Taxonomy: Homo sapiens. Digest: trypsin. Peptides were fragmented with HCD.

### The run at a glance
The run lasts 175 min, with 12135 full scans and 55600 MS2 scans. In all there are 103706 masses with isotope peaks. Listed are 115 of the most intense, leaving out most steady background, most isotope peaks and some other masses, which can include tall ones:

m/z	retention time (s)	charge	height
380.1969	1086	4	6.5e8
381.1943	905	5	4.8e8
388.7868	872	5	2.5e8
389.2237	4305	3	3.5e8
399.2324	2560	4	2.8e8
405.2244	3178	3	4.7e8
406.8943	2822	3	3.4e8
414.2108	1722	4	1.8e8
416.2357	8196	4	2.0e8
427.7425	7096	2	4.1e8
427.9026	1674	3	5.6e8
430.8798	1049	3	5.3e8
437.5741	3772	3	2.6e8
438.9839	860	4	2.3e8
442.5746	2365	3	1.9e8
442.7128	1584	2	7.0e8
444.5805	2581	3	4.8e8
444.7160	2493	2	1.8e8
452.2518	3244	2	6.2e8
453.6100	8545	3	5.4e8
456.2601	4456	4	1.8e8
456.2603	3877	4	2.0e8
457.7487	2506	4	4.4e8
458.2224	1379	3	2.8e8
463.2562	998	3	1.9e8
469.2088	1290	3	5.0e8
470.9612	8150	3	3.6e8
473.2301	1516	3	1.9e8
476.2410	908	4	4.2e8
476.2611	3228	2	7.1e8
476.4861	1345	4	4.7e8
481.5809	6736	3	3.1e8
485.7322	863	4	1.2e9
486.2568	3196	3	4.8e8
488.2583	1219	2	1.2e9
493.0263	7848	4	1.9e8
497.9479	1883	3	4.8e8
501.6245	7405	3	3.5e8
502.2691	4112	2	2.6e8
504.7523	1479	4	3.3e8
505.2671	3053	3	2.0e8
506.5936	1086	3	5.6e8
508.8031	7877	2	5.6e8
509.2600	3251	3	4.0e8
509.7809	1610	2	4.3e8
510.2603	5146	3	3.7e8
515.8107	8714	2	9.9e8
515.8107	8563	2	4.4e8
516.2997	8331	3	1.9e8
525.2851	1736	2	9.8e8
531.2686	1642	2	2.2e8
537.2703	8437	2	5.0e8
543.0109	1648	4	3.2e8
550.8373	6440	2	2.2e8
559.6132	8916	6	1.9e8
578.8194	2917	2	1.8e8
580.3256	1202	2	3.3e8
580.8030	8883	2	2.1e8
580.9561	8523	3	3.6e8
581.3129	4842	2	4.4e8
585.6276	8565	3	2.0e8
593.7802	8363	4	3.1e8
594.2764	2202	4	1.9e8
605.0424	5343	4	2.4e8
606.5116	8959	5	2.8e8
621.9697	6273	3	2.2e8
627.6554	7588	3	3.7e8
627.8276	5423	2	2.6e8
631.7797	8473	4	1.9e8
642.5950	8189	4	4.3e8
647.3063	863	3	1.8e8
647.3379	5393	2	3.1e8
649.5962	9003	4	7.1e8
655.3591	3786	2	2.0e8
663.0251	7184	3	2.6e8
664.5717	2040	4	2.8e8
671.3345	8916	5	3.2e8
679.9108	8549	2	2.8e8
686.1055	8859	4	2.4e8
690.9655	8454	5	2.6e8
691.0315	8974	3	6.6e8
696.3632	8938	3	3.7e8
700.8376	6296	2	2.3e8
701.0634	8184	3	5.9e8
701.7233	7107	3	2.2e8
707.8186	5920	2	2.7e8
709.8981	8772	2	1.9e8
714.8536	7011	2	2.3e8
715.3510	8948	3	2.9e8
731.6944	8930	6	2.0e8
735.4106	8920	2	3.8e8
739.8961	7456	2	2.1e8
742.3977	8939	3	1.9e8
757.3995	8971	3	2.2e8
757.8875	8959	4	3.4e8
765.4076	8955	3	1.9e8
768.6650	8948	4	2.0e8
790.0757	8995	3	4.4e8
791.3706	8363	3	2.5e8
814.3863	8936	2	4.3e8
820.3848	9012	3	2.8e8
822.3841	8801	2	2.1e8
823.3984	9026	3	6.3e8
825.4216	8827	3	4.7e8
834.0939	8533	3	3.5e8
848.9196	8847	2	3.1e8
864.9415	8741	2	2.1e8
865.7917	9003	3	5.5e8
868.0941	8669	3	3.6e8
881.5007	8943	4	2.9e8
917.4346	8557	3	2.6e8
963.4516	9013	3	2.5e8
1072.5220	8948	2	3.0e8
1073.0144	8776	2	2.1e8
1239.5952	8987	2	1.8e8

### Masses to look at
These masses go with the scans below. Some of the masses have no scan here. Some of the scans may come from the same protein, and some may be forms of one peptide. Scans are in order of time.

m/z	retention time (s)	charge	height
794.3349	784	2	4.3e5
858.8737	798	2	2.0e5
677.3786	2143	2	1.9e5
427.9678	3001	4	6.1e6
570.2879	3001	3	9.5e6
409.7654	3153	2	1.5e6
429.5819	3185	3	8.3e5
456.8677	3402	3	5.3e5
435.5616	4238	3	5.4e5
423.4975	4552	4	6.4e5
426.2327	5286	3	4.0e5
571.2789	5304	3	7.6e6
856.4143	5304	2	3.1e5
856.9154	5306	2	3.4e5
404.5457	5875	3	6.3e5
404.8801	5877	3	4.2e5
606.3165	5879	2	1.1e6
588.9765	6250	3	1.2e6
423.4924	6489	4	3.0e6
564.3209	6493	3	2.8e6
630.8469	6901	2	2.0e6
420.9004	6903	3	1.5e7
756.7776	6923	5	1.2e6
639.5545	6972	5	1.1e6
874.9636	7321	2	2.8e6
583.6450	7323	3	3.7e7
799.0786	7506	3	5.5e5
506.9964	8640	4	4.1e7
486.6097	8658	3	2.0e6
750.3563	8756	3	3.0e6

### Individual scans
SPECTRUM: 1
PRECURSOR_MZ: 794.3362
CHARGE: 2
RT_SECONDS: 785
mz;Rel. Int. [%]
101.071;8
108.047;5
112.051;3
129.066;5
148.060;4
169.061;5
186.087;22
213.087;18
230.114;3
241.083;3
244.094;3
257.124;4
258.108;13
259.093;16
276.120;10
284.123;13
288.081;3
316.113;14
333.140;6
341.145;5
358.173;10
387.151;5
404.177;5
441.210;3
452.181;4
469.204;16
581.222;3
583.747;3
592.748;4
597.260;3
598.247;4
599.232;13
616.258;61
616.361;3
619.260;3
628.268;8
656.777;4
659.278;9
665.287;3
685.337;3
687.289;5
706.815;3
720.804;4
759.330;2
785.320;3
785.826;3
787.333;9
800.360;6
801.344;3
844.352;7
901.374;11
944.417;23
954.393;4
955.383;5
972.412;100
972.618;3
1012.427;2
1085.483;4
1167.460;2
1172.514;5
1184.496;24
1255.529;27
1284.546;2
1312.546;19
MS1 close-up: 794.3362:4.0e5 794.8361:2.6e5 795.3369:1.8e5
Best hit: GDDQSRQGGAPDAGQE
P(correct): 99%
Source protein: T-complex protein 1 subunit gamma (CCT3, P49368)
Peak labels:
| m/z | ion |
|---|---|
| 101.071 | Imm-Q |
| 129.066 | int GA |
| 148.060 | y1 |
| 186.087 | int QG |
| 213.087 | int PD |
| 244.094 | int DQ |
| 257.124 | int AGQ |
| 258.108 | y2-H2O |
| 259.093 | y2-NH3 |
| 276.120 | y2 |
| 284.123 | int APD |
| 288.081 | b3 |
| 316.113 | y3-NH3 |
| 333.140 | y3 |
| 341.145 | int GAPD |
| 387.151 | y4-NH3 |
| 404.177 | y4 |
| 469.204 | int PDAGQ |
| 583.747 | b12-H2O 2+ |
| 592.748 | b12 2+ |
| 598.247 | y6-H2O |
| 599.232 | y6-NH3 |
| 616.258 | y6 |
| 619.260 | b13-H2O 2+ |
| 628.268 | b13 2+ |
| 656.777 | b14 2+ |
| 659.278 | b6 |
| 687.289 | y7 |
| 720.804 | b15 2+ |
| 785.320 | prec-H2O 2+ |
| 785.826 | prec-NH3 2+ |
| 787.333 | b7 |
| 801.344 | y9 |
| 844.352 | b8 |
| 901.374 | b9 |
| 944.417 | a10 |
| 954.393 | b10-H2O |
| 955.383 | b10-NH3 |
| 972.412 | b10 |
| 1085.483 | y11 |
| 1167.460 | b12-NH3 |
| 1172.514 | y12 |
| 1184.496 | b12 |
| 1255.529 | b13 |
| 1312.546 | b14 |

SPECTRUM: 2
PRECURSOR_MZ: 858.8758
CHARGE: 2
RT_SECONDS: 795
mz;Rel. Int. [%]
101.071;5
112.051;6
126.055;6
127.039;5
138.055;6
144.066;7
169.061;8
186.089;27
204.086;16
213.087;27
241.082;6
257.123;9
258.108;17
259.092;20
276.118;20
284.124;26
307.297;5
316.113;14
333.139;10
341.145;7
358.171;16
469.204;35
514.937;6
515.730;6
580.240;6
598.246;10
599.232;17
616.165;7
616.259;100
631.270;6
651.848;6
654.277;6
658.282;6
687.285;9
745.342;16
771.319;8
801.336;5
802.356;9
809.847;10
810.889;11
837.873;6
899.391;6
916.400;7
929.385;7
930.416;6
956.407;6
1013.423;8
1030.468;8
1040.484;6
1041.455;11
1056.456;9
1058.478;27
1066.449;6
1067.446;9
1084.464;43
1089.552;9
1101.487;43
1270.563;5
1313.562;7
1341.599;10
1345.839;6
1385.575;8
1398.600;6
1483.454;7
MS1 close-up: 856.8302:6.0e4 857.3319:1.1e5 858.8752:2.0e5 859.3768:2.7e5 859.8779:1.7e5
Compared with scan 1, this peptide measures about 129.08 Da heavier. Recurring here: that scan's y2, y3, y6, y7 and y9. Moved by the same mass: that scan's b7 to 916.400 (b8 here), b9 to 1030.468 (b10 here), b10 to 1101.487 (b11 here), b12 to 1313.562 (b13 here).
Best hit: KGDDQSR[Deamidated]QGGAPDAGQE
P(correct): 90%
Source protein: T-complex protein 1 subunit gamma (CCT3, P49368)
Peak labels:
| m/z | ion |
|---|---|
| 101.071 | Imm-Q |
| 186.089 | int QG |
| 213.087 | int PD |
| 257.123 | int AGQ |
| 258.108 | y2-H2O |
| 259.092 | y2-NH3 |
| 276.118 | y2 |
| 284.124 | b3-NH3 |
| 316.113 | y3-NH3 |
| 333.139 | y3 |
| 341.145 | int GAPD |
| 469.204 | int PDAGQ |
| 515.730 | b10 2+ |
| 598.246 | y6-H2O |
| 599.232 | y6-NH3 |
| 616.259 | y6 |
| 631.270 | b6 |
| 687.285 | y7 |
| 771.319 | b7-NH3 |
| 801.336 | y9 |
| 899.391 | b8-NH3 |
| 916.400 | b8 |
| 929.385 | y10 |
| 956.407 | b9-NH3 |
| 1013.423 | b10-NH3 |
| 1030.468 | b10 |
| 1084.464 | b11-NH3 |
| 1101.487 | b11 |
| 1313.562 | b13 |
| 1398.600 | y14-H2O |

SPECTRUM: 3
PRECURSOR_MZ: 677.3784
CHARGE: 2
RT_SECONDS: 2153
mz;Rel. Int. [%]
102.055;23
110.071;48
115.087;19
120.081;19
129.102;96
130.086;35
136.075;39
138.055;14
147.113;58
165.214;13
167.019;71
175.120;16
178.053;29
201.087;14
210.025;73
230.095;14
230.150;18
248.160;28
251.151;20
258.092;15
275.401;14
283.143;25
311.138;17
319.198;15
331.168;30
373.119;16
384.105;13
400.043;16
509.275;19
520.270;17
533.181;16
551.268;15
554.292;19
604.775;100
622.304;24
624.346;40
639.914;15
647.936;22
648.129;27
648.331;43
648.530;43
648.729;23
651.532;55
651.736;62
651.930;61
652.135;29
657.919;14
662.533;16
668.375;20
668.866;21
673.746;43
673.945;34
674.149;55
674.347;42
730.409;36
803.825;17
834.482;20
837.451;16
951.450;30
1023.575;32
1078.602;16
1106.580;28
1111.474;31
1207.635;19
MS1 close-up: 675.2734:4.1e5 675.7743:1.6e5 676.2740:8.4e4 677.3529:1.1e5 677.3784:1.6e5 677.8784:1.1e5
Best hit: SSRPPVPISNATK
P(correct): 99%
Source protein: Calmodulin-regulated spectrin-associated protein 1 (CAMSAP1, Q5T5Y3)
Peak labels:
| m/z | ion |
|---|---|
| 129.102 | y1-H2O |
| 130.086 | y1-NH3 |
| 147.113 | y1 |
| 230.150 | y2-H2O |
| 248.160 | y2 |
| 319.198 | y3 |
| 331.168 | b3 |
| 509.275 | b10-H2O 2+ |
| 520.270 | y5 |
| 624.346 | b6 |
| 668.375 | prec-H2O 2+ |
| 668.866 | prec-NH3 2+ |
| 730.409 | y7 |
| 834.482 | b8 |
| 1023.575 | y10 |
| 1078.602 | a11 |
| 1106.580 | b11 |
| 1207.635 | b12 |

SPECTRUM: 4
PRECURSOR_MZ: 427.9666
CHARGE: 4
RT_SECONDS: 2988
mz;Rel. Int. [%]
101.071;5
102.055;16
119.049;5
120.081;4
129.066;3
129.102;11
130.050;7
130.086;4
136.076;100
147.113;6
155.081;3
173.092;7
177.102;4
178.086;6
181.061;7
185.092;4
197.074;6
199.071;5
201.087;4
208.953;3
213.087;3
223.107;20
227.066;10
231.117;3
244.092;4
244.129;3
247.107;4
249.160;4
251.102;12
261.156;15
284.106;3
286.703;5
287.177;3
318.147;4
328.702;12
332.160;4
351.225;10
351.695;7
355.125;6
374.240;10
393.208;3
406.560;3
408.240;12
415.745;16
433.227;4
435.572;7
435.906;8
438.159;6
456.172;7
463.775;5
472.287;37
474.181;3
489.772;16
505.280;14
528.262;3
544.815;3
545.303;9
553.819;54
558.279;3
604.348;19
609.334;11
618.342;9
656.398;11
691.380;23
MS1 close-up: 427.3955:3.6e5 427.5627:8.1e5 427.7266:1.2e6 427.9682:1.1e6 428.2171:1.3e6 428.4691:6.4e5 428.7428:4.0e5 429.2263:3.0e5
Best hit: EDQTEYLEERRIK
P(correct): 99%
Source protein: Heat shock protein HSP 90-alpha (HSP90AA1, P07900)
Peak labels:
| m/z | ion |
|---|---|
| 101.071 | Imm-Q |
| 102.055 | a1 |
| 129.102 | y1-H2O |
| 130.086 | y1-NH3 |
| 136.076 | Imm-Y |
| 147.113 | y1 |
| 227.066 | b2-H2O |
| 244.092 | int DQ |
| 286.703 | y4 2+ |
| 351.225 | y5 2+ |
| 355.125 | b3-H2O |
| 415.745 | y6 2+ |
| 456.172 | b4-H2O |
| 463.775 | y7-NH3 2+ |
| 472.287 | y7 2+ |
| 474.181 | b4 |
| 544.815 | y8-H2O 2+ |
| 545.303 | y8-NH3 2+ |
| 553.819 | y8 2+ |
| 609.334 | y9-H2O 2+ |
| 618.342 | y9 2+ |

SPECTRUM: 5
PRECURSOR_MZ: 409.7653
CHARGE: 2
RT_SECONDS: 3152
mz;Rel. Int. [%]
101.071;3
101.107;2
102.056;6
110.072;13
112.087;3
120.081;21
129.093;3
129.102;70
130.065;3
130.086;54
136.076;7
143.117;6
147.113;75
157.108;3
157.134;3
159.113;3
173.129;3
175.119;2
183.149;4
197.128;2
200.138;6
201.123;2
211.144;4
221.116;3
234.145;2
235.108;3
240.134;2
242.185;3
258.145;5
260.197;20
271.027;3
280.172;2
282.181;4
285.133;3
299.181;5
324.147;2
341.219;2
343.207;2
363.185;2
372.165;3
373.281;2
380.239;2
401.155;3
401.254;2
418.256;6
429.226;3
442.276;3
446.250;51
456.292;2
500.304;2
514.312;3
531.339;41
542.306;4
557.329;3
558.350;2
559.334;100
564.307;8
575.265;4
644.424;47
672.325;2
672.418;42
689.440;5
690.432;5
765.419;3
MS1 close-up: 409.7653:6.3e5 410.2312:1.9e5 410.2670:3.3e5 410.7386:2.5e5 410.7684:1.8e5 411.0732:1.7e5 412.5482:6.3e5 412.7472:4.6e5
Best hit: RAAFLLK
P(correct): 90%
Source protein: Calmodulin-regulated spectrin-associated protein 1 (CAMSAP1, Q5T5Y3)
Peak labels:
| m/z | ion |
|---|---|
| 101.107 | Imm-K |
| 112.087 | Imm-R-NH3 |
| 120.081 | Imm-F |
| 129.102 | y1-H2O |
| 130.086 | y1-NH3 |
| 147.113 | y1 |
| 242.185 | y2-H2O |
| 260.197 | y2 |
| 280.172 | b5 2+ |
| 299.181 | b3 |
| 373.281 | y3 |
| 401.254 | prec-NH3 2+ |
| 418.256 | a4 |
| 429.226 | b4-NH3 |
| 446.250 | b4 |
| 531.339 | a5 |
| 542.306 | b5-NH3 |
| 559.334 | b5 |
| 644.424 | a6 |
| 672.418 | b6 |

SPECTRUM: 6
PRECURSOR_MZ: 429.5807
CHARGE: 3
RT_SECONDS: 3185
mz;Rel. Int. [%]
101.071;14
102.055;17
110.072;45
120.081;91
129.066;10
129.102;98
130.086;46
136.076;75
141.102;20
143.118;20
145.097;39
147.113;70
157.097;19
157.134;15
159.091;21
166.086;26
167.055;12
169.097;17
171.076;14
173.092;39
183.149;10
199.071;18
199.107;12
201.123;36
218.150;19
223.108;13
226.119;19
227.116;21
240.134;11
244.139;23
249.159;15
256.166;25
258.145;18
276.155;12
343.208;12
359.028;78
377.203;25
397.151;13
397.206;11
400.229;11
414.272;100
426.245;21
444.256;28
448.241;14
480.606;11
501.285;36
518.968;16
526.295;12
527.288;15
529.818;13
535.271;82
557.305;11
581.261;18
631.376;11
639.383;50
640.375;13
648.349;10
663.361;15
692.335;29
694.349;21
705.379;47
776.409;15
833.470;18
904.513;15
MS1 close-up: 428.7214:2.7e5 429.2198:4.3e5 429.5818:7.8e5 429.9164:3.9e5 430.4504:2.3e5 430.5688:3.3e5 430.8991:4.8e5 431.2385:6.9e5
Best hit: KTALPAGLSATEK
P(correct): 99%
Source protein: Coiled-coil domain-containing protein 93 (CCDC93, Q567U6)
Peak labels:
| m/z | ion |
|---|---|
| 102.055 | Imm-E |
| 129.102 | y1-H2O |
| 130.086 | y1-NH3 |
| 147.113 | y1 |
| 226.119 | int PAG |
| 256.166 | b5 2+ |
| 258.145 | y2-H2O |
| 276.155 | y2 |
| 377.203 | y3 |
| 414.272 | b4 |
| 448.241 | y4 |
| 535.271 | y5 |
| 639.383 | b7 |
| 648.349 | y6 |
| 705.379 | y7 |
| 776.409 | y8 |

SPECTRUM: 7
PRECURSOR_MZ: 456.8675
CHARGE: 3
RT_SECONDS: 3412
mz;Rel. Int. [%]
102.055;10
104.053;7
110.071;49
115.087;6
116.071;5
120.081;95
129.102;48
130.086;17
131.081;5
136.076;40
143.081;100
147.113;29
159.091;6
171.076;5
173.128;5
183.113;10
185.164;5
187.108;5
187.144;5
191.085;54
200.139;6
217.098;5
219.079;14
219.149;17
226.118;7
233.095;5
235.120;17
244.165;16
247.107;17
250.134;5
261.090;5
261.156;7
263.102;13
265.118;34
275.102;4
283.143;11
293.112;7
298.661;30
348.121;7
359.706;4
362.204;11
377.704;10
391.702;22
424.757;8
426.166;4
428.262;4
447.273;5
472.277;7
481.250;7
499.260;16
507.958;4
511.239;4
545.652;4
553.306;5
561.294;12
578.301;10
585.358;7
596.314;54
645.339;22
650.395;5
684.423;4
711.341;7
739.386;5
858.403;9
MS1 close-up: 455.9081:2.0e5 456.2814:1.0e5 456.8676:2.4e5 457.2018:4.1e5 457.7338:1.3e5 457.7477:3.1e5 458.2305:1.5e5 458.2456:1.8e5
Best hit: SMEYFDPHTNK
P(correct): 99%
Source protein: Kelch-like protein 4 (KLHL4, Q9C0H6)
Peak labels:
| m/z | ion |
|---|---|
| 102.055 | Imm-E |
| 104.053 | Imm-M |
| 110.071 | Imm-H |
| 120.081 | Imm-F |
| 129.102 | y1-H2O |
| 130.086 | y1-NH3 |
| 131.081 | y2 2+ |
| 136.076 | Imm-Y |
| 147.113 | y1 |
| 191.085 | a2 |
| 219.079 | b2 |
| 233.095 | int ME-CO |
| 235.120 | int PH |
| 250.134 | y4 2+ |
| 261.090 | int ME |
| 261.156 | y2 |
| 263.102 | int FD |
| 265.118 | int EY-CO |
| 275.102 | int EY-H2O |
| 293.112 | int EY |
| 298.661 | y5 2+ |
| 348.121 | b3 |
| 362.204 | y3 |
| 426.166 | int YFD |
| 481.250 | y4-H2O |
| 499.260 | y4 |
| 511.239 | y8 2+ |
| 578.301 | y5-H2O |
| 596.314 | y5 |
| 711.341 | y6 |
| 858.403 | y7 |

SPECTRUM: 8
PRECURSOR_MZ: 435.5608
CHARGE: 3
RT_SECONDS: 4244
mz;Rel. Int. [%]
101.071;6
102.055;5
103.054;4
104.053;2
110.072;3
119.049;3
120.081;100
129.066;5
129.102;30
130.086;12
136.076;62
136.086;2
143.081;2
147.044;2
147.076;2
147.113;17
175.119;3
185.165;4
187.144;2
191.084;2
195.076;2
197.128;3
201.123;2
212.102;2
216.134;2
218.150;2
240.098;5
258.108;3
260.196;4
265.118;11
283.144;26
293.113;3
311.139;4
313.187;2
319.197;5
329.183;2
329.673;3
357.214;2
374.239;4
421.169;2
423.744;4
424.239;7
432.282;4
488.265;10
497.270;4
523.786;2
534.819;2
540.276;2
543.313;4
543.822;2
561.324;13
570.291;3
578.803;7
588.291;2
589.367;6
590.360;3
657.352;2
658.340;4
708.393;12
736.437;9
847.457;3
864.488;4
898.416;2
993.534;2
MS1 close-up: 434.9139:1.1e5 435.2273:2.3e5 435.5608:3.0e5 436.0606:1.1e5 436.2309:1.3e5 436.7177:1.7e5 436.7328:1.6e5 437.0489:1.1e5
Best hit: FYEQFSKNIK via the M+1 peak
P(correct): 99%
Source protein: Heat shock protein HSP 90-alpha (HSP90AA1, P07900)
Peak labels:
| m/z | ion |
|---|---|
| 101.071 | Imm-Q |
| 102.055 | Imm-E |
| 120.081 | Imm-F |
| 129.102 | y1-H2O |
| 130.086 | y1-NH3 |
| 136.076 | Imm-Y |
| 147.113 | y1 |
| 216.134 | int SK |
| 240.098 | int EQ-H2O |
| 258.108 | int EQ |
| 260.196 | y2 |
| 265.118 | int YE-CO |
| 283.144 | a2 |
| 293.113 | int YE |
| 311.139 | b2 |
| 357.214 | y3-NH3 |
| 374.239 | y3 |
| 421.169 | int YEQ |
| 423.744 | y7-H2O 2+ |
| 424.239 | y7-NH3 2+ |
| 488.265 | y8-H2O 2+ |
| 497.270 | y8 2+ |
| 578.803 | y9 2+ |
| 589.367 | y5 |
| 736.437 | y6 |
| 864.488 | y7 |
| 993.534 | y8 |

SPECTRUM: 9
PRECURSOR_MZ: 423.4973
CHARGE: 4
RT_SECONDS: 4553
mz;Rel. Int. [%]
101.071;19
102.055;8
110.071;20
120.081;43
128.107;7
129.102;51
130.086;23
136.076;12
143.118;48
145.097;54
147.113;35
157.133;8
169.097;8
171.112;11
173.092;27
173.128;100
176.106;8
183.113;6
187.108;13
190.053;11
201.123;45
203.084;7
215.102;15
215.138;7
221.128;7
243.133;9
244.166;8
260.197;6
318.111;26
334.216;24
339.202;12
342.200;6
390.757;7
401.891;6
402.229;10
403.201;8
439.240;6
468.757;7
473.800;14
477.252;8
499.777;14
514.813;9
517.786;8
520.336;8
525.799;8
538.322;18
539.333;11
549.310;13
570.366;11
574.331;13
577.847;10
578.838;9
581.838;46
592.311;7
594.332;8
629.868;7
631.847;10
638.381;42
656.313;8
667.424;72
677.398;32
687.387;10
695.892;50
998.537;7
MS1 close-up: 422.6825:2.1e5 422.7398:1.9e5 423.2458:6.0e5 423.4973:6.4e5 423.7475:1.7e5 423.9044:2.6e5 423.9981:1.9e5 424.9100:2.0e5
Best hit: TVVDLSEVYKPRRK via the M+1 peak
P(correct): 99%
Source protein: Coiled-coil domain-containing protein 93 (CCDC93, Q567U6)
Peak labels:
| m/z | ion |
|---|---|
| 102.055 | Imm-E |
| 129.102 | y1-H2O |
| 130.086 | y1-NH3 |
| 136.076 | Imm-Y |
| 147.113 | y1 |
| 173.128 | a2 |
| 183.113 | b2-H2O |
| 187.108 | int VD-CO |
| 201.123 | b2 |
| 215.102 | int VD |
| 473.800 | y7 2+ |
| 538.322 | y8 2+ |
| 581.838 | y9 2+ |
| 629.868 | y10-NH3 2+ |
| 638.381 | y10 2+ |
| 695.892 | y11 2+ |

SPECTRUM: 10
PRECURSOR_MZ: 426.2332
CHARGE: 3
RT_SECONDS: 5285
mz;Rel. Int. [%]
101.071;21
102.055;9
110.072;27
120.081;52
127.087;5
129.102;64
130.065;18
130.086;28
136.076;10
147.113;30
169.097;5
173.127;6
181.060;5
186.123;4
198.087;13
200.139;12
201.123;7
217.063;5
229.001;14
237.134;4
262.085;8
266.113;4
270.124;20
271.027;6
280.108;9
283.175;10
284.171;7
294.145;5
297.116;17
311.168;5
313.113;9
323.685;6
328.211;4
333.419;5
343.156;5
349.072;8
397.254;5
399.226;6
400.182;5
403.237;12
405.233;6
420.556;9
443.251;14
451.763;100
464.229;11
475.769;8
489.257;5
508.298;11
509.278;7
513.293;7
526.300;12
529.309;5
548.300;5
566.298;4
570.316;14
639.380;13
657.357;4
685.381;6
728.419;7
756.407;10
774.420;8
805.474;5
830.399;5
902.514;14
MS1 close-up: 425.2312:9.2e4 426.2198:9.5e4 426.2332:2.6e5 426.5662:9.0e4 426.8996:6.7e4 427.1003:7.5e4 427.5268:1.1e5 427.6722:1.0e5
Best hit: M[Oxidation]NIPFRIGNAK
P(correct): 90%
Source protein: Phosphoserine aminotransferase (PSAT1, Q9Y617)
Peak labels:
| m/z | ion |
|---|---|
| 120.081 | Imm-F |
| 129.102 | y1-H2O |
| 130.086 | y1-NH3 |
| 147.113 | y1 |
| 198.087 | b2-CH4SO |
| 200.139 | y2-H2O |
| 201.123 | y2-NH3 |
| 262.085 | b2 |
| 311.168 | b3-CH4SO |
| 403.237 | y7 2+ |
| 420.556 | prec-NH3 3+ |
| 443.251 | y8-NH3 2+ |
| 451.763 | y8 2+ |
| 685.381 | int PFRIGN |
| 805.474 | y7 |
| 902.514 | y8 |

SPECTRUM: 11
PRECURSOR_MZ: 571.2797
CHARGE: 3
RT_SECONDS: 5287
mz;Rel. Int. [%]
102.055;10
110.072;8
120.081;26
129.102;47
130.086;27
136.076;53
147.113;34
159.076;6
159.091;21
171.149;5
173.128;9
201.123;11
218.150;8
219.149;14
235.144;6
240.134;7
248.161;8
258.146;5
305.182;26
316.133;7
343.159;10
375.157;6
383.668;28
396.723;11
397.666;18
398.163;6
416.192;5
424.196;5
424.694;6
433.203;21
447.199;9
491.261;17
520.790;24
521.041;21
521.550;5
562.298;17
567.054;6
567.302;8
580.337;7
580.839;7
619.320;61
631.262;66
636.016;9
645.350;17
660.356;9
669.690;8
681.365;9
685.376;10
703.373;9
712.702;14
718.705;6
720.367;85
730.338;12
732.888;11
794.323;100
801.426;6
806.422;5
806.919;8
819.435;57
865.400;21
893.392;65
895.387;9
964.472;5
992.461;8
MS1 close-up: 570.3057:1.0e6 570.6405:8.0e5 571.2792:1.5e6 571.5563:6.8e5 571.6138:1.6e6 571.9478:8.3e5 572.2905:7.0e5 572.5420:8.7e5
Best hit: AGRC[Carbamidomethyl]ADYVVTGAWSAK
P(correct): 99%
Source protein: Phosphoserine aminotransferase (PSAT1, Q9Y617)
Peak labels:
| m/z | ion |
|---|---|
| 129.102 | y1-H2O |
| 130.086 | y1-NH3 |
| 136.076 | Imm-Y |
| 147.113 | y1 |
| 159.076 | int TG |
| 159.091 | Imm-W |
| 201.123 | y2-NH3 |
| 218.150 | y2 |
| 240.134 | int VTG-H2O |
| 258.146 | int VTG |
| 305.182 | y3 |
| 316.133 | b6 2+ |
| 397.666 | b7 2+ |
| 416.192 | int TGAW |
| 447.199 | b8 2+ |
| 491.261 | y4 |
| 562.298 | y5 |
| 619.320 | y6 |
| 631.262 | b6 |
| 720.367 | y7 |
| 794.323 | b7 |
| 801.426 | y8-H2O |
| 819.435 | y8 |
| 865.400 | a8 |
| 893.392 | b8 |
| 964.472 | a9 |
| 992.461 | b9 |

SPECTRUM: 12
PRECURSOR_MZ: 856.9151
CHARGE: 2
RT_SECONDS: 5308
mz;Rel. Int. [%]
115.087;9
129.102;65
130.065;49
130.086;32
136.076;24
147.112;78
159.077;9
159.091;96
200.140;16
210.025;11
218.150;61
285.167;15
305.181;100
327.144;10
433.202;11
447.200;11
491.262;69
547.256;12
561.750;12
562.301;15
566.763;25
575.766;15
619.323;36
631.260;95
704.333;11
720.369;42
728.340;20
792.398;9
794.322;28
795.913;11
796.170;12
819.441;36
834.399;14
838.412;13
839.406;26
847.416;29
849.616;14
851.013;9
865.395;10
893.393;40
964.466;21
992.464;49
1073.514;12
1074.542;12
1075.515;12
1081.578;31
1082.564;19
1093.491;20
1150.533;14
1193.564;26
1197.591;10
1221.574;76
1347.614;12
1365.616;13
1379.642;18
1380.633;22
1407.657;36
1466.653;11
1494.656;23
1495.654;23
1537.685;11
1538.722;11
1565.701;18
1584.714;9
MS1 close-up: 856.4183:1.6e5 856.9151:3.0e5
Best hit: AGRC[Carbamidomethyl]ADYVVTGAWSAK via the M+1 peak
P(correct): 99%
Source protein: Phosphoserine aminotransferase (PSAT1, Q9Y617)
Peak labels:
| m/z | ion |
|---|---|
| 129.102 | y1-H2O |
| 130.086 | y1-NH3 |
| 136.076 | Imm-Y |
| 147.112 | y1 |
| 159.077 | int TG |
| 159.091 | Imm-W |
| 200.140 | y2-H2O |
| 218.150 | y2 |
| 285.167 | b3 |
| 305.181 | y3 |
| 447.200 | b8 2+ |
| 491.262 | y4 |
| 547.256 | b10 2+ |
| 562.301 | y5 |
| 566.763 | b11-H2O 2+ |
| 575.766 | b11 2+ |
| 619.323 | y6 |
| 631.260 | b6 |
| 704.333 | b13 2+ |
| 720.369 | y7 |
| 792.398 | y14 2+ |
| 794.322 | b7 |
| 819.441 | y8 |
| 847.416 | prec-H2O 2+ |
| 865.395 | a8 |
| 893.393 | b8 |
| 964.466 | a9 |
| 992.464 | b9 |
| 1075.515 | b10-H2O |
| 1081.578 | y10 |
| 1093.491 | b10 |
| 1150.533 | b11 |
| 1221.574 | b12 |
| 1407.657 | b13 |
| 1494.656 | b14 |
| 1495.654 | b14 13C |
| 1565.701 | b15 |

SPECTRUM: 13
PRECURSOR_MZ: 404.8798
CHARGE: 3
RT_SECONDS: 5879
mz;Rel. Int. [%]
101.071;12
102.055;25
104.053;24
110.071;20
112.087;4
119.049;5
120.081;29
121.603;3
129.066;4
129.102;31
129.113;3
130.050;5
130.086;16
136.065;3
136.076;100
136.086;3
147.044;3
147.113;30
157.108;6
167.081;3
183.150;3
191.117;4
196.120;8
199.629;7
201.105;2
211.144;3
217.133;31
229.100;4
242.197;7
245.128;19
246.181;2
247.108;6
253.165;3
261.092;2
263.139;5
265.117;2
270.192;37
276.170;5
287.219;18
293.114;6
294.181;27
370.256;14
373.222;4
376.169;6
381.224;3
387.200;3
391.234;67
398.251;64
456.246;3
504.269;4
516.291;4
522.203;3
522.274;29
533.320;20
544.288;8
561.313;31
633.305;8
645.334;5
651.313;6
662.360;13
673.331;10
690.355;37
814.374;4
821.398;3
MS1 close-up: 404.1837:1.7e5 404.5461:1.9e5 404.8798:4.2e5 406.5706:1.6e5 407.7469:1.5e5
Best hit: RLQYEMPFK via the M+1 peak
P(correct): 99%
Source protein: Interleukin-1 receptor accessory protein-like 1 (IL1RAPL1, Q9NZN1)
Peak labels:
| m/z | ion |
|---|---|
| 101.071 | Imm-Q |
| 102.055 | Imm-E |
| 104.053 | Imm-M |
| 112.087 | Imm-R-NH3 |
| 120.081 | Imm-F |
| 129.102 | y1-H2O |
| 129.113 | a1 |
| 130.086 | y1-NH3 |
| 136.076 | Imm-Y |
| 147.113 | y1 |
| 191.117 | b3-NH3 2+ |
| 196.120 | y3 2+ |
| 199.629 | b3 2+ |
| 201.105 | int MP-CO |
| 217.133 | int PF-CO |
| 229.100 | int MP |
| 242.197 | a2 |
| 245.128 | int PF |
| 253.165 | b2-NH3 |
| 261.092 | int EM |
| 265.117 | int YE-CO |
| 270.192 | b2 |
| 276.170 | y2-H2O |
| 293.114 | int YE |
| 294.181 | y2 |
| 370.256 | a3 |
| 373.222 | y3-H2O |
| 376.169 | int MPF |
| 381.224 | b3-NH3 |
| 391.234 | y3 |
| 398.251 | b3 |
| 522.274 | y4 |
| 533.320 | a4 |
| 544.288 | b4-NH3 |
| 561.313 | b4 |
| 633.305 | y5-H2O |
| 651.313 | y5 |
| 662.360 | a5 |
| 673.331 | b5-NH3 |
| 690.355 | b5 |
| 814.374 | y6 |
| 821.398 | b6 |

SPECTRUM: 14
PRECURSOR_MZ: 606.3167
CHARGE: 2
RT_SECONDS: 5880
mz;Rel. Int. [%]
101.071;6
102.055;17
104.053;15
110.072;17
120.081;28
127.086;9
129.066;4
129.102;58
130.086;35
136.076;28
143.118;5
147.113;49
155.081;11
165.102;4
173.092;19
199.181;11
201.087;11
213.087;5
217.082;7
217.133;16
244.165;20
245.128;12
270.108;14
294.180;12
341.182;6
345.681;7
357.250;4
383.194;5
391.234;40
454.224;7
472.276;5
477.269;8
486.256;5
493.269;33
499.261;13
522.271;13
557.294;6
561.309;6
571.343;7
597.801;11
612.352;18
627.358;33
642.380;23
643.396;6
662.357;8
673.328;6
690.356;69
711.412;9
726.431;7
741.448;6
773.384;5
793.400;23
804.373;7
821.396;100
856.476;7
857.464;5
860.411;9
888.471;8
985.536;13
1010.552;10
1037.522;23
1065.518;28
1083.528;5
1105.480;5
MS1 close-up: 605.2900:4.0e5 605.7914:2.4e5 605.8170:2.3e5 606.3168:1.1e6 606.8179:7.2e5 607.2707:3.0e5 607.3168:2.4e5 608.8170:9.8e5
Best hit: RLQYEMPFK
P(correct): 99%
Source protein: Interleukin-1 receptor accessory protein-like 1 (IL1RAPL1, Q9NZN1)
Peak labels:
| m/z | ion |
|---|---|
| 101.071 | Imm-Q |
| 102.055 | Imm-E |
| 104.053 | Imm-M |
| 120.081 | Imm-F |
| 129.102 | y1-H2O |
| 130.086 | y1-NH3 |
| 136.076 | Imm-Y |
| 147.113 | y1 |
| 217.133 | int PF-CO |
| 245.128 | int PF |
| 294.180 | y2 |
| 345.681 | b5 2+ |
| 391.234 | y3 |
| 522.271 | y4 |
| 561.309 | b4 |
| 597.801 | prec-NH3 2+ |
| 662.357 | a5 |
| 673.328 | b5-NH3 |
| 690.356 | b5 |
| 793.400 | a6 |
| 804.373 | b6-NH3 |
| 821.396 | b6 |
| 1037.522 | a8 |
| 1065.518 | b8 |

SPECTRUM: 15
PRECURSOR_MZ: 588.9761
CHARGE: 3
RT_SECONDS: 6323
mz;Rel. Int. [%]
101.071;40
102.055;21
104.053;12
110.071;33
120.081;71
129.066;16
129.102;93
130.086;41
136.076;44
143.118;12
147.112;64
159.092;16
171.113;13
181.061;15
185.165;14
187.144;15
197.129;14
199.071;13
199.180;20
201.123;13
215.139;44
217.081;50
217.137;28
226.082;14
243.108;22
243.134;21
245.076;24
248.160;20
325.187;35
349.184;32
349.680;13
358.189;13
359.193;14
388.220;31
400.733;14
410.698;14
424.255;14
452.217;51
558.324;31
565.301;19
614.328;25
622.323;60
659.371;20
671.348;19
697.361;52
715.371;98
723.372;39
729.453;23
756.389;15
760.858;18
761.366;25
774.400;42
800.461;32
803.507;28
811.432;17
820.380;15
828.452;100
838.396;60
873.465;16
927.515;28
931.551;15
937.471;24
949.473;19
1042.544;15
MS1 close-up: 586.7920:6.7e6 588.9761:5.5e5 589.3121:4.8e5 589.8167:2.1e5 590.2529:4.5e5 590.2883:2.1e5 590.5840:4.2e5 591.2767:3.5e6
Best hit: QDRTLTIVDTGIGM[Oxidation]TK
P(correct): 99%
Source protein: Heat shock protein HSP 90-alpha (HSP90AA1, P07900) (or a close relative)
Peak labels:
| m/z | ion |
|---|---|
| 101.071 | a1 |
| 104.053 | Imm-M |
| 129.102 | y1-H2O |
| 130.086 | y1-NH3 |
| 143.118 | int GI-CO |
| 147.112 | y1 |
| 171.113 | int GI |
| 187.144 | int TL-CO |
| 197.129 | int TL-H2O |
| 199.071 | int DT-H2O |
| 215.139 | int TL |
| 217.081 | int DT |
| 226.082 | b2-H2O |
| 248.160 | y2 |
| 349.184 | b6-H2O 2+ |
| 349.680 | b6-NH3 2+ |
| 358.189 | b6 2+ |
| 388.220 | y4-CH4SO |
| 410.698 | y8-H2O 2+ |
| 452.217 | y4 |
| 558.324 | y6-CH4SO |
| 565.301 | y5 |
| 614.328 | b5 |
| 622.323 | y6 |
| 659.371 | y7-CH4SO |
| 697.361 | b6-H2O |
| 715.371 | b6 |
| 723.372 | y7 |
| 774.400 | y8-CH4SO |
| 800.461 | a7 |
| 811.432 | b7-NH3 |
| 820.380 | y8-H2O |
| 828.452 | b7 |
| 838.396 | y8 |
| 873.465 | y9-CH4SO |
| 927.515 | b8 |
| 937.471 | y9 |
| 1042.544 | b9 |

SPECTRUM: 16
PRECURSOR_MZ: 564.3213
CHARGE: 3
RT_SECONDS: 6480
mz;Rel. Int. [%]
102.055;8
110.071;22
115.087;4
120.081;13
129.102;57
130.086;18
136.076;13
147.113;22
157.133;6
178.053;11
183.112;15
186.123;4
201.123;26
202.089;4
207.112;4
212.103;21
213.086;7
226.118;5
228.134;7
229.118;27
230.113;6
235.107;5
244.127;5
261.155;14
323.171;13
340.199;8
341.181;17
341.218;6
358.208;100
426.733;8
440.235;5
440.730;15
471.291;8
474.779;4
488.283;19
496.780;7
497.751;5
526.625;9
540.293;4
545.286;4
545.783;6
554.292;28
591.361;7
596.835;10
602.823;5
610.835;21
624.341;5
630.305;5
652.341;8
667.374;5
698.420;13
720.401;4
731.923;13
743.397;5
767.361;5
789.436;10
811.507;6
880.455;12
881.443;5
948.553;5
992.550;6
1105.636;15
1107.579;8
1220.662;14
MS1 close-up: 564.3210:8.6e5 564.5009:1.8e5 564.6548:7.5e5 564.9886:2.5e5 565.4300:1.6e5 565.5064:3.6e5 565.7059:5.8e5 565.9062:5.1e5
Best hit: LDSGKELHINLIPNK
P(correct): 99%
Source protein: Heat shock protein HSP 90-alpha (HSP90AA1, P07900) (or a close relative)
Peak labels:
| m/z | ion |
|---|---|
| 102.055 | Imm-E |
| 110.071 | Imm-H |
| 129.102 | y1-H2O |
| 130.086 | y1-NH3 |
| 147.113 | y1 |
| 186.123 | int GK |
| 201.123 | a2 |
| 212.103 | int PN |
| 228.134 | int IN |
| 229.118 | b2 |
| 244.127 | y2-NH3 |
| 261.155 | y2 |
| 340.199 | y3-H2O |
| 341.181 | y3-NH3 |
| 341.218 | int INL |
| 358.208 | y3 |
| 440.730 | b8 2+ |
| 471.291 | y4 |
| 474.779 | y8 2+ |
| 488.283 | y13 3+ |
| 526.625 | y14 3+ |
| 545.286 | b10-H2O 2+ |
| 545.783 | b10-NH3 2+ |
| 554.292 | b10 2+ |
| 610.835 | b11 2+ |
| 630.305 | b6 |
| 667.374 | b12 2+ |
| 698.420 | y6 |
| 731.923 | y13 2+ |
| 743.397 | b7 |
| 789.436 | y14 2+ |
| 811.507 | y7 |
| 880.455 | b8 |
| 948.553 | y8 |
| 1107.579 | b10 |
| 1220.662 | b11 |

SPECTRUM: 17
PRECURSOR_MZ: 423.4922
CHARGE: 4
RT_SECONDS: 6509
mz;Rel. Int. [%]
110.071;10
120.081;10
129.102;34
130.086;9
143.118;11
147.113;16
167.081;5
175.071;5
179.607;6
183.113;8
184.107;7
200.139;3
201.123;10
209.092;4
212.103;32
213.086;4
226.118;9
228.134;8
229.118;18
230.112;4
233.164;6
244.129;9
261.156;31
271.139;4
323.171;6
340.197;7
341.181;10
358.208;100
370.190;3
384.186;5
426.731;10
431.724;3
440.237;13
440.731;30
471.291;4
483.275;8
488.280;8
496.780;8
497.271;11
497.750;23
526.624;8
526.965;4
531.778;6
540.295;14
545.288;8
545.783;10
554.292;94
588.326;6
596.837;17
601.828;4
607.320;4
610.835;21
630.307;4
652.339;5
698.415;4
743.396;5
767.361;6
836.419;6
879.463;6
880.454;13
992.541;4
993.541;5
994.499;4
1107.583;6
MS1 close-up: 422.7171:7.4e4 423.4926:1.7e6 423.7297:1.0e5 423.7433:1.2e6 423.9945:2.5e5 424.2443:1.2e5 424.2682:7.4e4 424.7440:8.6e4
The same neutral mass as scan 16, at another charge and at about the same time. Recurring here: scan 16's b11 2+, y1, y2, y3, y4, y6, y13 3+ and y14 3+.
Best hit: LDSGKELHINLIPNK
P(correct): 99%
Source protein: Heat shock protein HSP 90-alpha (HSP90AA1, P07900) (or a close relative)
Peak labels:
| m/z | ion |
|---|---|
| 110.071 | Imm-H |
| 129.102 | y1-H2O |
| 130.086 | y1-NH3 |
| 147.113 | y1 |
| 179.607 | y3 2+ |
| 184.107 | int PN-CO |
| 200.139 | int IN-CO |
| 201.123 | a2 |
| 212.103 | int PN |
| 228.134 | int IN |
| 229.118 | b2 |
| 244.129 | y2-NH3 |
| 261.156 | y2 |
| 340.197 | y3-H2O |
| 341.181 | y3-NH3 |
| 358.208 | y3 |
| 431.724 | b8-H2O 2+ |
| 440.731 | b8 2+ |
| 471.291 | y4 |
| 488.280 | y13 3+ |
| 497.271 | b9 2+ |
| 526.624 | y14 3+ |
| 545.288 | b10-H2O 2+ |
| 545.783 | b10-NH3 2+ |
| 554.292 | b10 2+ |
| 601.828 | b11-H2O 2+ |
| 610.835 | b11 2+ |
| 630.307 | b6 |
| 698.415 | y6 |
| 743.396 | b7 |
| 880.454 | b8 |
| 993.541 | b9 |
| 1107.583 | b10 |

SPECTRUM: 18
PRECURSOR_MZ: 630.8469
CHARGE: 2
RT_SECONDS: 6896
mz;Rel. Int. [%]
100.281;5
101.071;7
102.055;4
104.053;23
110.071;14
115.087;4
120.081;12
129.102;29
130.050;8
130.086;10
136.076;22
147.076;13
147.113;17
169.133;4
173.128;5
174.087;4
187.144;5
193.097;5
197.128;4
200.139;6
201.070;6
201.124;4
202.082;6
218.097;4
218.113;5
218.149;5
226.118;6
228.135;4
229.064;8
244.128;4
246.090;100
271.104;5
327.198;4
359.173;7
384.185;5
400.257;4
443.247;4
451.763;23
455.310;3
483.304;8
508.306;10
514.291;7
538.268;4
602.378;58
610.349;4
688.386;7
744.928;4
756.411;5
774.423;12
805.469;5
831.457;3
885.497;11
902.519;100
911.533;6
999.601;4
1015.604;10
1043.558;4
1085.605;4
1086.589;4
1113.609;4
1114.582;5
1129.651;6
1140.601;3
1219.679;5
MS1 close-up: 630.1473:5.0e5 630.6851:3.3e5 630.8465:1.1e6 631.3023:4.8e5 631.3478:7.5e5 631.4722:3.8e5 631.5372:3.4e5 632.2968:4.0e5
Relative to scan 10, the neutral mass is about 16.00 Da lighter. Recurring here: that scan's y1, y7, y8 and y8 2+. Moved by the same mass: that scan's b2 to 246.090.
Best hit: MNIPFRIGNAK
P(correct): 99%
Source protein: Phosphoserine aminotransferase (PSAT1, Q9Y617)
Peak labels:
| m/z | ion |
|---|---|
| 104.053 | Imm-M |
| 120.081 | Imm-F |
| 129.102 | y1-H2O |
| 130.086 | y1-NH3 |
| 147.113 | y1 |
| 200.139 | y2-H2O |
| 201.124 | y2-NH3 |
| 218.097 | a2 |
| 218.149 | y2 |
| 228.135 | int NI |
| 229.064 | b2-NH3 |
| 246.090 | b2 |
| 359.173 | b3 |
| 443.247 | y8-NH3 2+ |
| 451.763 | y8 2+ |
| 508.306 | y9 2+ |
| 805.469 | y7 |
| 885.497 | y8-NH3 |
| 902.519 | y8 |
| 1015.604 | y9 |
| 1086.589 | a10 |
| 1114.582 | b10 |
| 1129.651 | y10 |

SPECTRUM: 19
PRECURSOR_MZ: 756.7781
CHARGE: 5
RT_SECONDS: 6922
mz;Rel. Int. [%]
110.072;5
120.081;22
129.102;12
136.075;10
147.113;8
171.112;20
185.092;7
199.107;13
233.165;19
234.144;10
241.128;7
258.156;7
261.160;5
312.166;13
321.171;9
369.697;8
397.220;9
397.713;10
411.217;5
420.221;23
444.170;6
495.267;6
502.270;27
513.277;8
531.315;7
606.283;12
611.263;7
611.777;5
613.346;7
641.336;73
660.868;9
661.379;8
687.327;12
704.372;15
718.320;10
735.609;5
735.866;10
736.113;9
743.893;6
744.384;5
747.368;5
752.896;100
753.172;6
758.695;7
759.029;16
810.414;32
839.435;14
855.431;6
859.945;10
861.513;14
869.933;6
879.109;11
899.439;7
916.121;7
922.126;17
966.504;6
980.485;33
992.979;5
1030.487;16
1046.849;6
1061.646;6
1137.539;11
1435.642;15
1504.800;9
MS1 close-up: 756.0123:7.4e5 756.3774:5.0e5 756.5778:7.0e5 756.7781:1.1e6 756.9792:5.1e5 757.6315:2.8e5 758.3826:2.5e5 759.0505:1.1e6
Best hit: TRPASQPTPFALHHAASC[Carbamidomethyl]EVDPSSGDSISLARSISK via the M+2 peak
P(correct): 90%
Source protein: Calmodulin-regulated spectrin-associated protein 1 (CAMSAP1, Q5T5Y3)
Peak labels:
| m/z | ion |
|---|---|
| 110.072 | Imm-H |
| 120.081 | Imm-F |
| 129.102 | y1-H2O |
| 147.113 | y1 |
| 171.112 | int PT-CO |
| 185.092 | int PS |
| 199.107 | int PT |
| 234.144 | y2 |
| 241.128 | b2-NH3 |
| 258.156 | b2 |
| 312.166 | b6-H2O 2+ |
| 321.171 | b6 2+ |
| 369.697 | b7 2+ |
| 411.217 | b8-H2O 2+ |
| 420.221 | b8 2+ |
| 444.170 | int PSSGD |
| 495.267 | b5-H2O |
| 502.270 | y15 3+ |
| 513.277 | b5 |
| 531.315 | y10 2+ |
| 641.336 | b6 |
| 687.327 | b19 3+ |
| 704.372 | y14 2+ |
| 743.893 | y15-H2O 2+ |
| 744.384 | y15-NH3 2+ |
| 752.896 | y15 2+ |
| 758.695 | b21 3+ |
| 759.029 | b21 3+ 13C |
| 810.414 | y16 2+ |
| 839.435 | b8 |
| 859.945 | y17 2+ |
| 861.513 | y8 |
| 980.485 | y28 3+ |
| 1030.487 | b19 2+ |
| 1137.539 | b21 2+ |
| 1504.800 | y15 |

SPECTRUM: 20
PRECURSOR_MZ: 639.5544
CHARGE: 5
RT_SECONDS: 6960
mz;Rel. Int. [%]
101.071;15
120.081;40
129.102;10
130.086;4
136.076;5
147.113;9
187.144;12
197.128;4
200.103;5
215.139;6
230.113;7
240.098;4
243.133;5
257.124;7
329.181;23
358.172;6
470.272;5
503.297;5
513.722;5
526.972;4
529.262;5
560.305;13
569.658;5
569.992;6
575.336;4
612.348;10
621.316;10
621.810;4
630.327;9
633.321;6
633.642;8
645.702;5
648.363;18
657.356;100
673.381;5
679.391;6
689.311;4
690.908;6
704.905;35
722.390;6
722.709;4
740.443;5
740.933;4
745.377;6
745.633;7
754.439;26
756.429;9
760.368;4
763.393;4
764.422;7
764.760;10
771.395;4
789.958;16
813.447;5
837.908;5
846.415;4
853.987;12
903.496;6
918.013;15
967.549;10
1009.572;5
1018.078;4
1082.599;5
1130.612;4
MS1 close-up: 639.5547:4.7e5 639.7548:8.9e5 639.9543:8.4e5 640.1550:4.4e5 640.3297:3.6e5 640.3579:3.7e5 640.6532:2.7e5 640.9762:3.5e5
Best hit: GTSTRKPRPVSQLVAQQVTQQFVPPTQSK
P(correct): 90%
Source protein: YY1-associated factor 2 (YAF2, Q8IY57)
Peak labels:
| m/z | ion |
|---|---|
| 101.071 | Imm-Q |
| 120.081 | Imm-F |
| 129.102 | y1-H2O |
| 130.086 | y1-NH3 |
| 147.113 | y1 |
| 197.128 | int PV |
| 200.103 | int AQ |
| 230.113 | int TQ |
| 257.124 | int QQ |
| 329.181 | y6 2+ |
| 358.172 | int TQQ |
| 470.272 | b13 3+ |
| 503.297 | b14 3+ |
| 526.972 | b15 3+ |
| 560.305 | y5 |
| 569.658 | b16 3+ |
| 569.992 | b16 3+ 13C |
| 612.348 | b17 3+ |
| 648.363 | b12 2+ |
| 657.356 | y6 |
| 704.905 | b13 2+ |
| 754.439 | b14 2+ |
| 756.429 | y7 |
| 764.422 | b21 3+ |
| 764.760 | b21 3+ 13C |
| 789.958 | b15 2+ |
| 813.447 | b22 3+ |
| 853.987 | b16 2+ |
| 903.496 | y8 |
| 918.013 | b17 2+ |
| 967.549 | b18 2+ |
| 1009.572 | b19-NH3 2+ |
| 1018.078 | b19 2+ |

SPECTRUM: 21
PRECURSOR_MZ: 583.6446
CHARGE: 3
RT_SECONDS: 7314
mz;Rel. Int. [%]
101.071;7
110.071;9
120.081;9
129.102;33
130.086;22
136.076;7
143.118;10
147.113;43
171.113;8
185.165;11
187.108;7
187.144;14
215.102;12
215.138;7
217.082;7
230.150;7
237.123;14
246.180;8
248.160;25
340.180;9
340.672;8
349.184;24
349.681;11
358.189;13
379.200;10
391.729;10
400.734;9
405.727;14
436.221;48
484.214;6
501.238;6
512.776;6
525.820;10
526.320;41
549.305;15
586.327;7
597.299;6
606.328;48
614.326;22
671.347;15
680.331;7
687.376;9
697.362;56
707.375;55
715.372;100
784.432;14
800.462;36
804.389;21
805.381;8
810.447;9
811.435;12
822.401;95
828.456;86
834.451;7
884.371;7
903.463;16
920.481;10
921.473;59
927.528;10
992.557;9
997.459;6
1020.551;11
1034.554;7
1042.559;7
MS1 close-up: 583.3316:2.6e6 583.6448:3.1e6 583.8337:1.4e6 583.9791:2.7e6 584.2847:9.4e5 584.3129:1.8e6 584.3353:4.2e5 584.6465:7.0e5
Compared with scan 15, the neutral mass is about 15.99 Da lighter. The peaks in common include that scan's b5, b6, b6 2+, b7, b8, b9, y1 and y2. Moved by the same mass: scan 15's y4 to 436.221, y5 to 549.305, y6 to 606.328, y7 to 707.375, y8 to 822.401.
Best hit: QDRTLTIVDTGIGMTK
P(correct): 99%
Source protein: Heat shock protein HSP 90-alpha (HSP90AA1, P07900) (or a close relative)
Peak labels:
| m/z | ion |
|---|---|
| 101.071 | a1 |
| 129.102 | y1-H2O |
| 130.086 | y1-NH3 |
| 143.118 | int GI-CO |
| 147.113 | y1 |
| 171.113 | int GI |
| 187.108 | int VD-CO |
| 187.144 | int TL-CO |
| 215.102 | int VD |
| 215.138 | int TL |
| 217.082 | int DT |
| 230.150 | y2-H2O |
| 248.160 | y2 |
| 349.184 | b6-H2O 2+ |
| 358.189 | b6 2+ |
| 379.200 | y3 |
| 405.727 | b7-H2O 2+ |
| 436.221 | y4 |
| 484.214 | b4-NH3 |
| 501.238 | b4 |
| 512.776 | b9-H2O 2+ |
| 549.305 | y5 |
| 586.327 | a5 |
| 597.299 | b5-NH3 |
| 606.328 | y6 |
| 614.326 | b5 |
| 687.376 | a6 |
| 697.362 | b6-H2O |
| 707.375 | y7 |
| 715.372 | b6 |
| 800.462 | a7 |
| 804.389 | y8-H2O |
| 805.381 | y8-NH3 |
| 810.447 | b7-H2O |
| 811.435 | b7-NH3 |
| 822.401 | y8 |
| 828.456 | b7 |
| 903.463 | y9-H2O |
| 921.473 | y9 |
| 927.528 | b8 |
| 1034.554 | y10 |
| 1042.559 | b9 |

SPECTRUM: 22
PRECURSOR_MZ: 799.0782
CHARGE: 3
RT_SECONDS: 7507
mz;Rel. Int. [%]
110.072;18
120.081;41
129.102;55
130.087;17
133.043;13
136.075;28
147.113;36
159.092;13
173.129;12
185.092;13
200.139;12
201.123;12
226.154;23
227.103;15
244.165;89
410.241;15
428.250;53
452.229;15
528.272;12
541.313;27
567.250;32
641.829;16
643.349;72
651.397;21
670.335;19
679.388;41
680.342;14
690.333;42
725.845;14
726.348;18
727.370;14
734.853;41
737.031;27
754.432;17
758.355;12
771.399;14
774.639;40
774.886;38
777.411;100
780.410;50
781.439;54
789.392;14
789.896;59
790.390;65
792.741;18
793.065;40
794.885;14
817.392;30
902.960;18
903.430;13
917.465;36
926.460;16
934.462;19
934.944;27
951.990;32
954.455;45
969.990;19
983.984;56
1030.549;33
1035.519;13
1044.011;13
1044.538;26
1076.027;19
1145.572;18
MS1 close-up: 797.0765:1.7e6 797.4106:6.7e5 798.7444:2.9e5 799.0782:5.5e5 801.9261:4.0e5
Best hit: no confident match

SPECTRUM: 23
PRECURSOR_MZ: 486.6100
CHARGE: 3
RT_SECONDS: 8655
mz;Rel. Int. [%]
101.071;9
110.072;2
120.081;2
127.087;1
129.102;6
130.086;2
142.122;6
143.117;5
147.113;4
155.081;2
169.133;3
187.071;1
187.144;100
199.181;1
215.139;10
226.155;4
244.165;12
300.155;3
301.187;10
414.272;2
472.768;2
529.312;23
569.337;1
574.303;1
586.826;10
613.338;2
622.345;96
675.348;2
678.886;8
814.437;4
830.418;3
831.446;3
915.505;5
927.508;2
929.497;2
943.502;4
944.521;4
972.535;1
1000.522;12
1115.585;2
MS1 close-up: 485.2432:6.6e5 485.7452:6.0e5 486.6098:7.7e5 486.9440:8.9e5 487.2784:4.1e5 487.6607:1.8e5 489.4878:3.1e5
Best hit: TIADIIRTC[Carbamidomethyl]LGPK
P(correct): 99%
Source protein: T-complex protein 1 subunit gamma (CCT3, P49368)
Peak labels:
| m/z | ion |
|---|---|
| 127.087 | int GP-CO |
| 129.102 | y1-H2O |
| 130.086 | y1-NH3 |
| 147.113 | y1 |
| 155.081 | int GP |
| 187.071 | int AD |
| 187.144 | a2 |
| 215.139 | b2 |
| 226.155 | y2-H2O |
| 244.165 | y2 |
| 300.155 | int IAD |
| 301.187 | y3 |
| 414.272 | y4 |
| 472.768 | y8 2+ |
| 529.312 | y9 2+ |
| 574.303 | y5 |
| 586.826 | y10 2+ |
| 613.338 | y11-H2O 2+ |
| 622.345 | y11 2+ |
| 675.348 | y6 |
| 678.886 | y12 2+ |
| 831.446 | y7 |
| 927.508 | y8-NH3 |

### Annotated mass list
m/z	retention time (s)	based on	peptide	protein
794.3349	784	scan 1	GDDQSRQGGAPDAGQE	CCT3
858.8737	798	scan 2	KGDDQSR[Deamidated]QGGAPDAGQE	CCT3
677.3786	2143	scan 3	SSRPPVPISNATK	CAMSAP1
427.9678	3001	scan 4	EDQTEYLEERRIK	HSP90AA1
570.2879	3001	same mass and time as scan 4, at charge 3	EDQTEYLEERRIK	HSP90AA1
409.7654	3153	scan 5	RAAFLLK	CAMSAP1
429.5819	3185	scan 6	KTALPAGLSATEK	CCDC93
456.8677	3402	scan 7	SMEYFDPHTNK	KLHL4
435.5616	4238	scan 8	FYEQFSKNIK via the M+1 peak	HSP90AA1
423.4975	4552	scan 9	TVVDLSEVYKPRRK via the M+1 peak	CCDC93
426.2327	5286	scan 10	M[Oxidation]NIPFRIGNAK	PSAT1
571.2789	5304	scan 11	AGRC[Carbamidomethyl]ADYVVTGAWSAK	PSAT1
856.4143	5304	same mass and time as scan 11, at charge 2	AGRC[Carbamidomethyl]ADYVVTGAWSAK	PSAT1
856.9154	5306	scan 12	AGRC[Carbamidomethyl]ADYVVTGAWSAK via the M+1 peak	PSAT1
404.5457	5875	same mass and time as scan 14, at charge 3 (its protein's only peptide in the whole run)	RLQYEMPFK	IL1RAPL1 (rests on one peptide)
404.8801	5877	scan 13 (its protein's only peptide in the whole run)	RLQYEMPFK via the M+1 peak	IL1RAPL1 (rests on one peptide)
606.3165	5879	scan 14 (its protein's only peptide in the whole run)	RLQYEMPFK	IL1RAPL1 (rests on one peptide)
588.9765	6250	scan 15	QDRTLTIVDTGIGM[Oxidation]TK	HSP90AA1 (or a close relative)
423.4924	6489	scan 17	LDSGKELHINLIPNK	HSP90AA1 (or a close relative)
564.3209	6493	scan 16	LDSGKELHINLIPNK	HSP90AA1 (or a close relative)
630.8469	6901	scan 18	MNIPFRIGNAK	PSAT1
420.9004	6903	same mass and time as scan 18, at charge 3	MNIPFRIGNAK	PSAT1
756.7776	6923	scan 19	TRPASQPTPFALHHAASC[Carbamidomethyl]EVDPSSGDSISLARSISK via the M+2 peak	CAMSAP1
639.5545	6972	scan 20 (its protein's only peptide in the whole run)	GTSTRKPRPVSQLVAQQVTQQFVPPTQSK	YAF2 (rests on one peptide)
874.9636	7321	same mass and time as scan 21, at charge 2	QDRTLTIVDTGIGMTK	HSP90AA1 (or a close relative)
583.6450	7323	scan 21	QDRTLTIVDTGIGMTK	HSP90AA1 (or a close relative)
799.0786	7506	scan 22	unassigned	-
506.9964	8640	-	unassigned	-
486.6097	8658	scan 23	TIADIIRTC[Carbamidomethyl]LGPK	CCT3
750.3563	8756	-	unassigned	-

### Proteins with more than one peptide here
- Scans 1, 2 and 23: 3 peptides of T-complex protein 1 subunit gamma (CCT3, P49368). These scans cover residues 32-44 and 529-545 of its 545 residues.
- Scans 3, 5 and 19: 3 peptides of Calmodulin-regulated spectrin-associated protein 1 (CAMSAP1, Q5T5Y3). These scans cover residues 357-369, 466-501 and 1287-1293 of its 1602 residues.
- Scans 4, 8, 15, 16, 17 and 21: 4 peptides of Heat shock protein HSP 90-alpha (HSP90AA1, P07900). These scans cover residues 70-100, 192-204 and 437-446 of its 732 residues. 2 of the peptides could also come from a close relative.
- Scans 6 and 9: 2 peptides of Coiled-coil domain-containing protein 93 (CCDC93, Q567U6). These scans cover residues 168-181 and 224-236 of its 631 residues.
- Scans 10, 11, 12 and 18: 2 peptides of Phosphoserine aminotransferase (PSAT1, Q9Y617). These scans cover residues 95-110 and 301-311 of its 370 residues.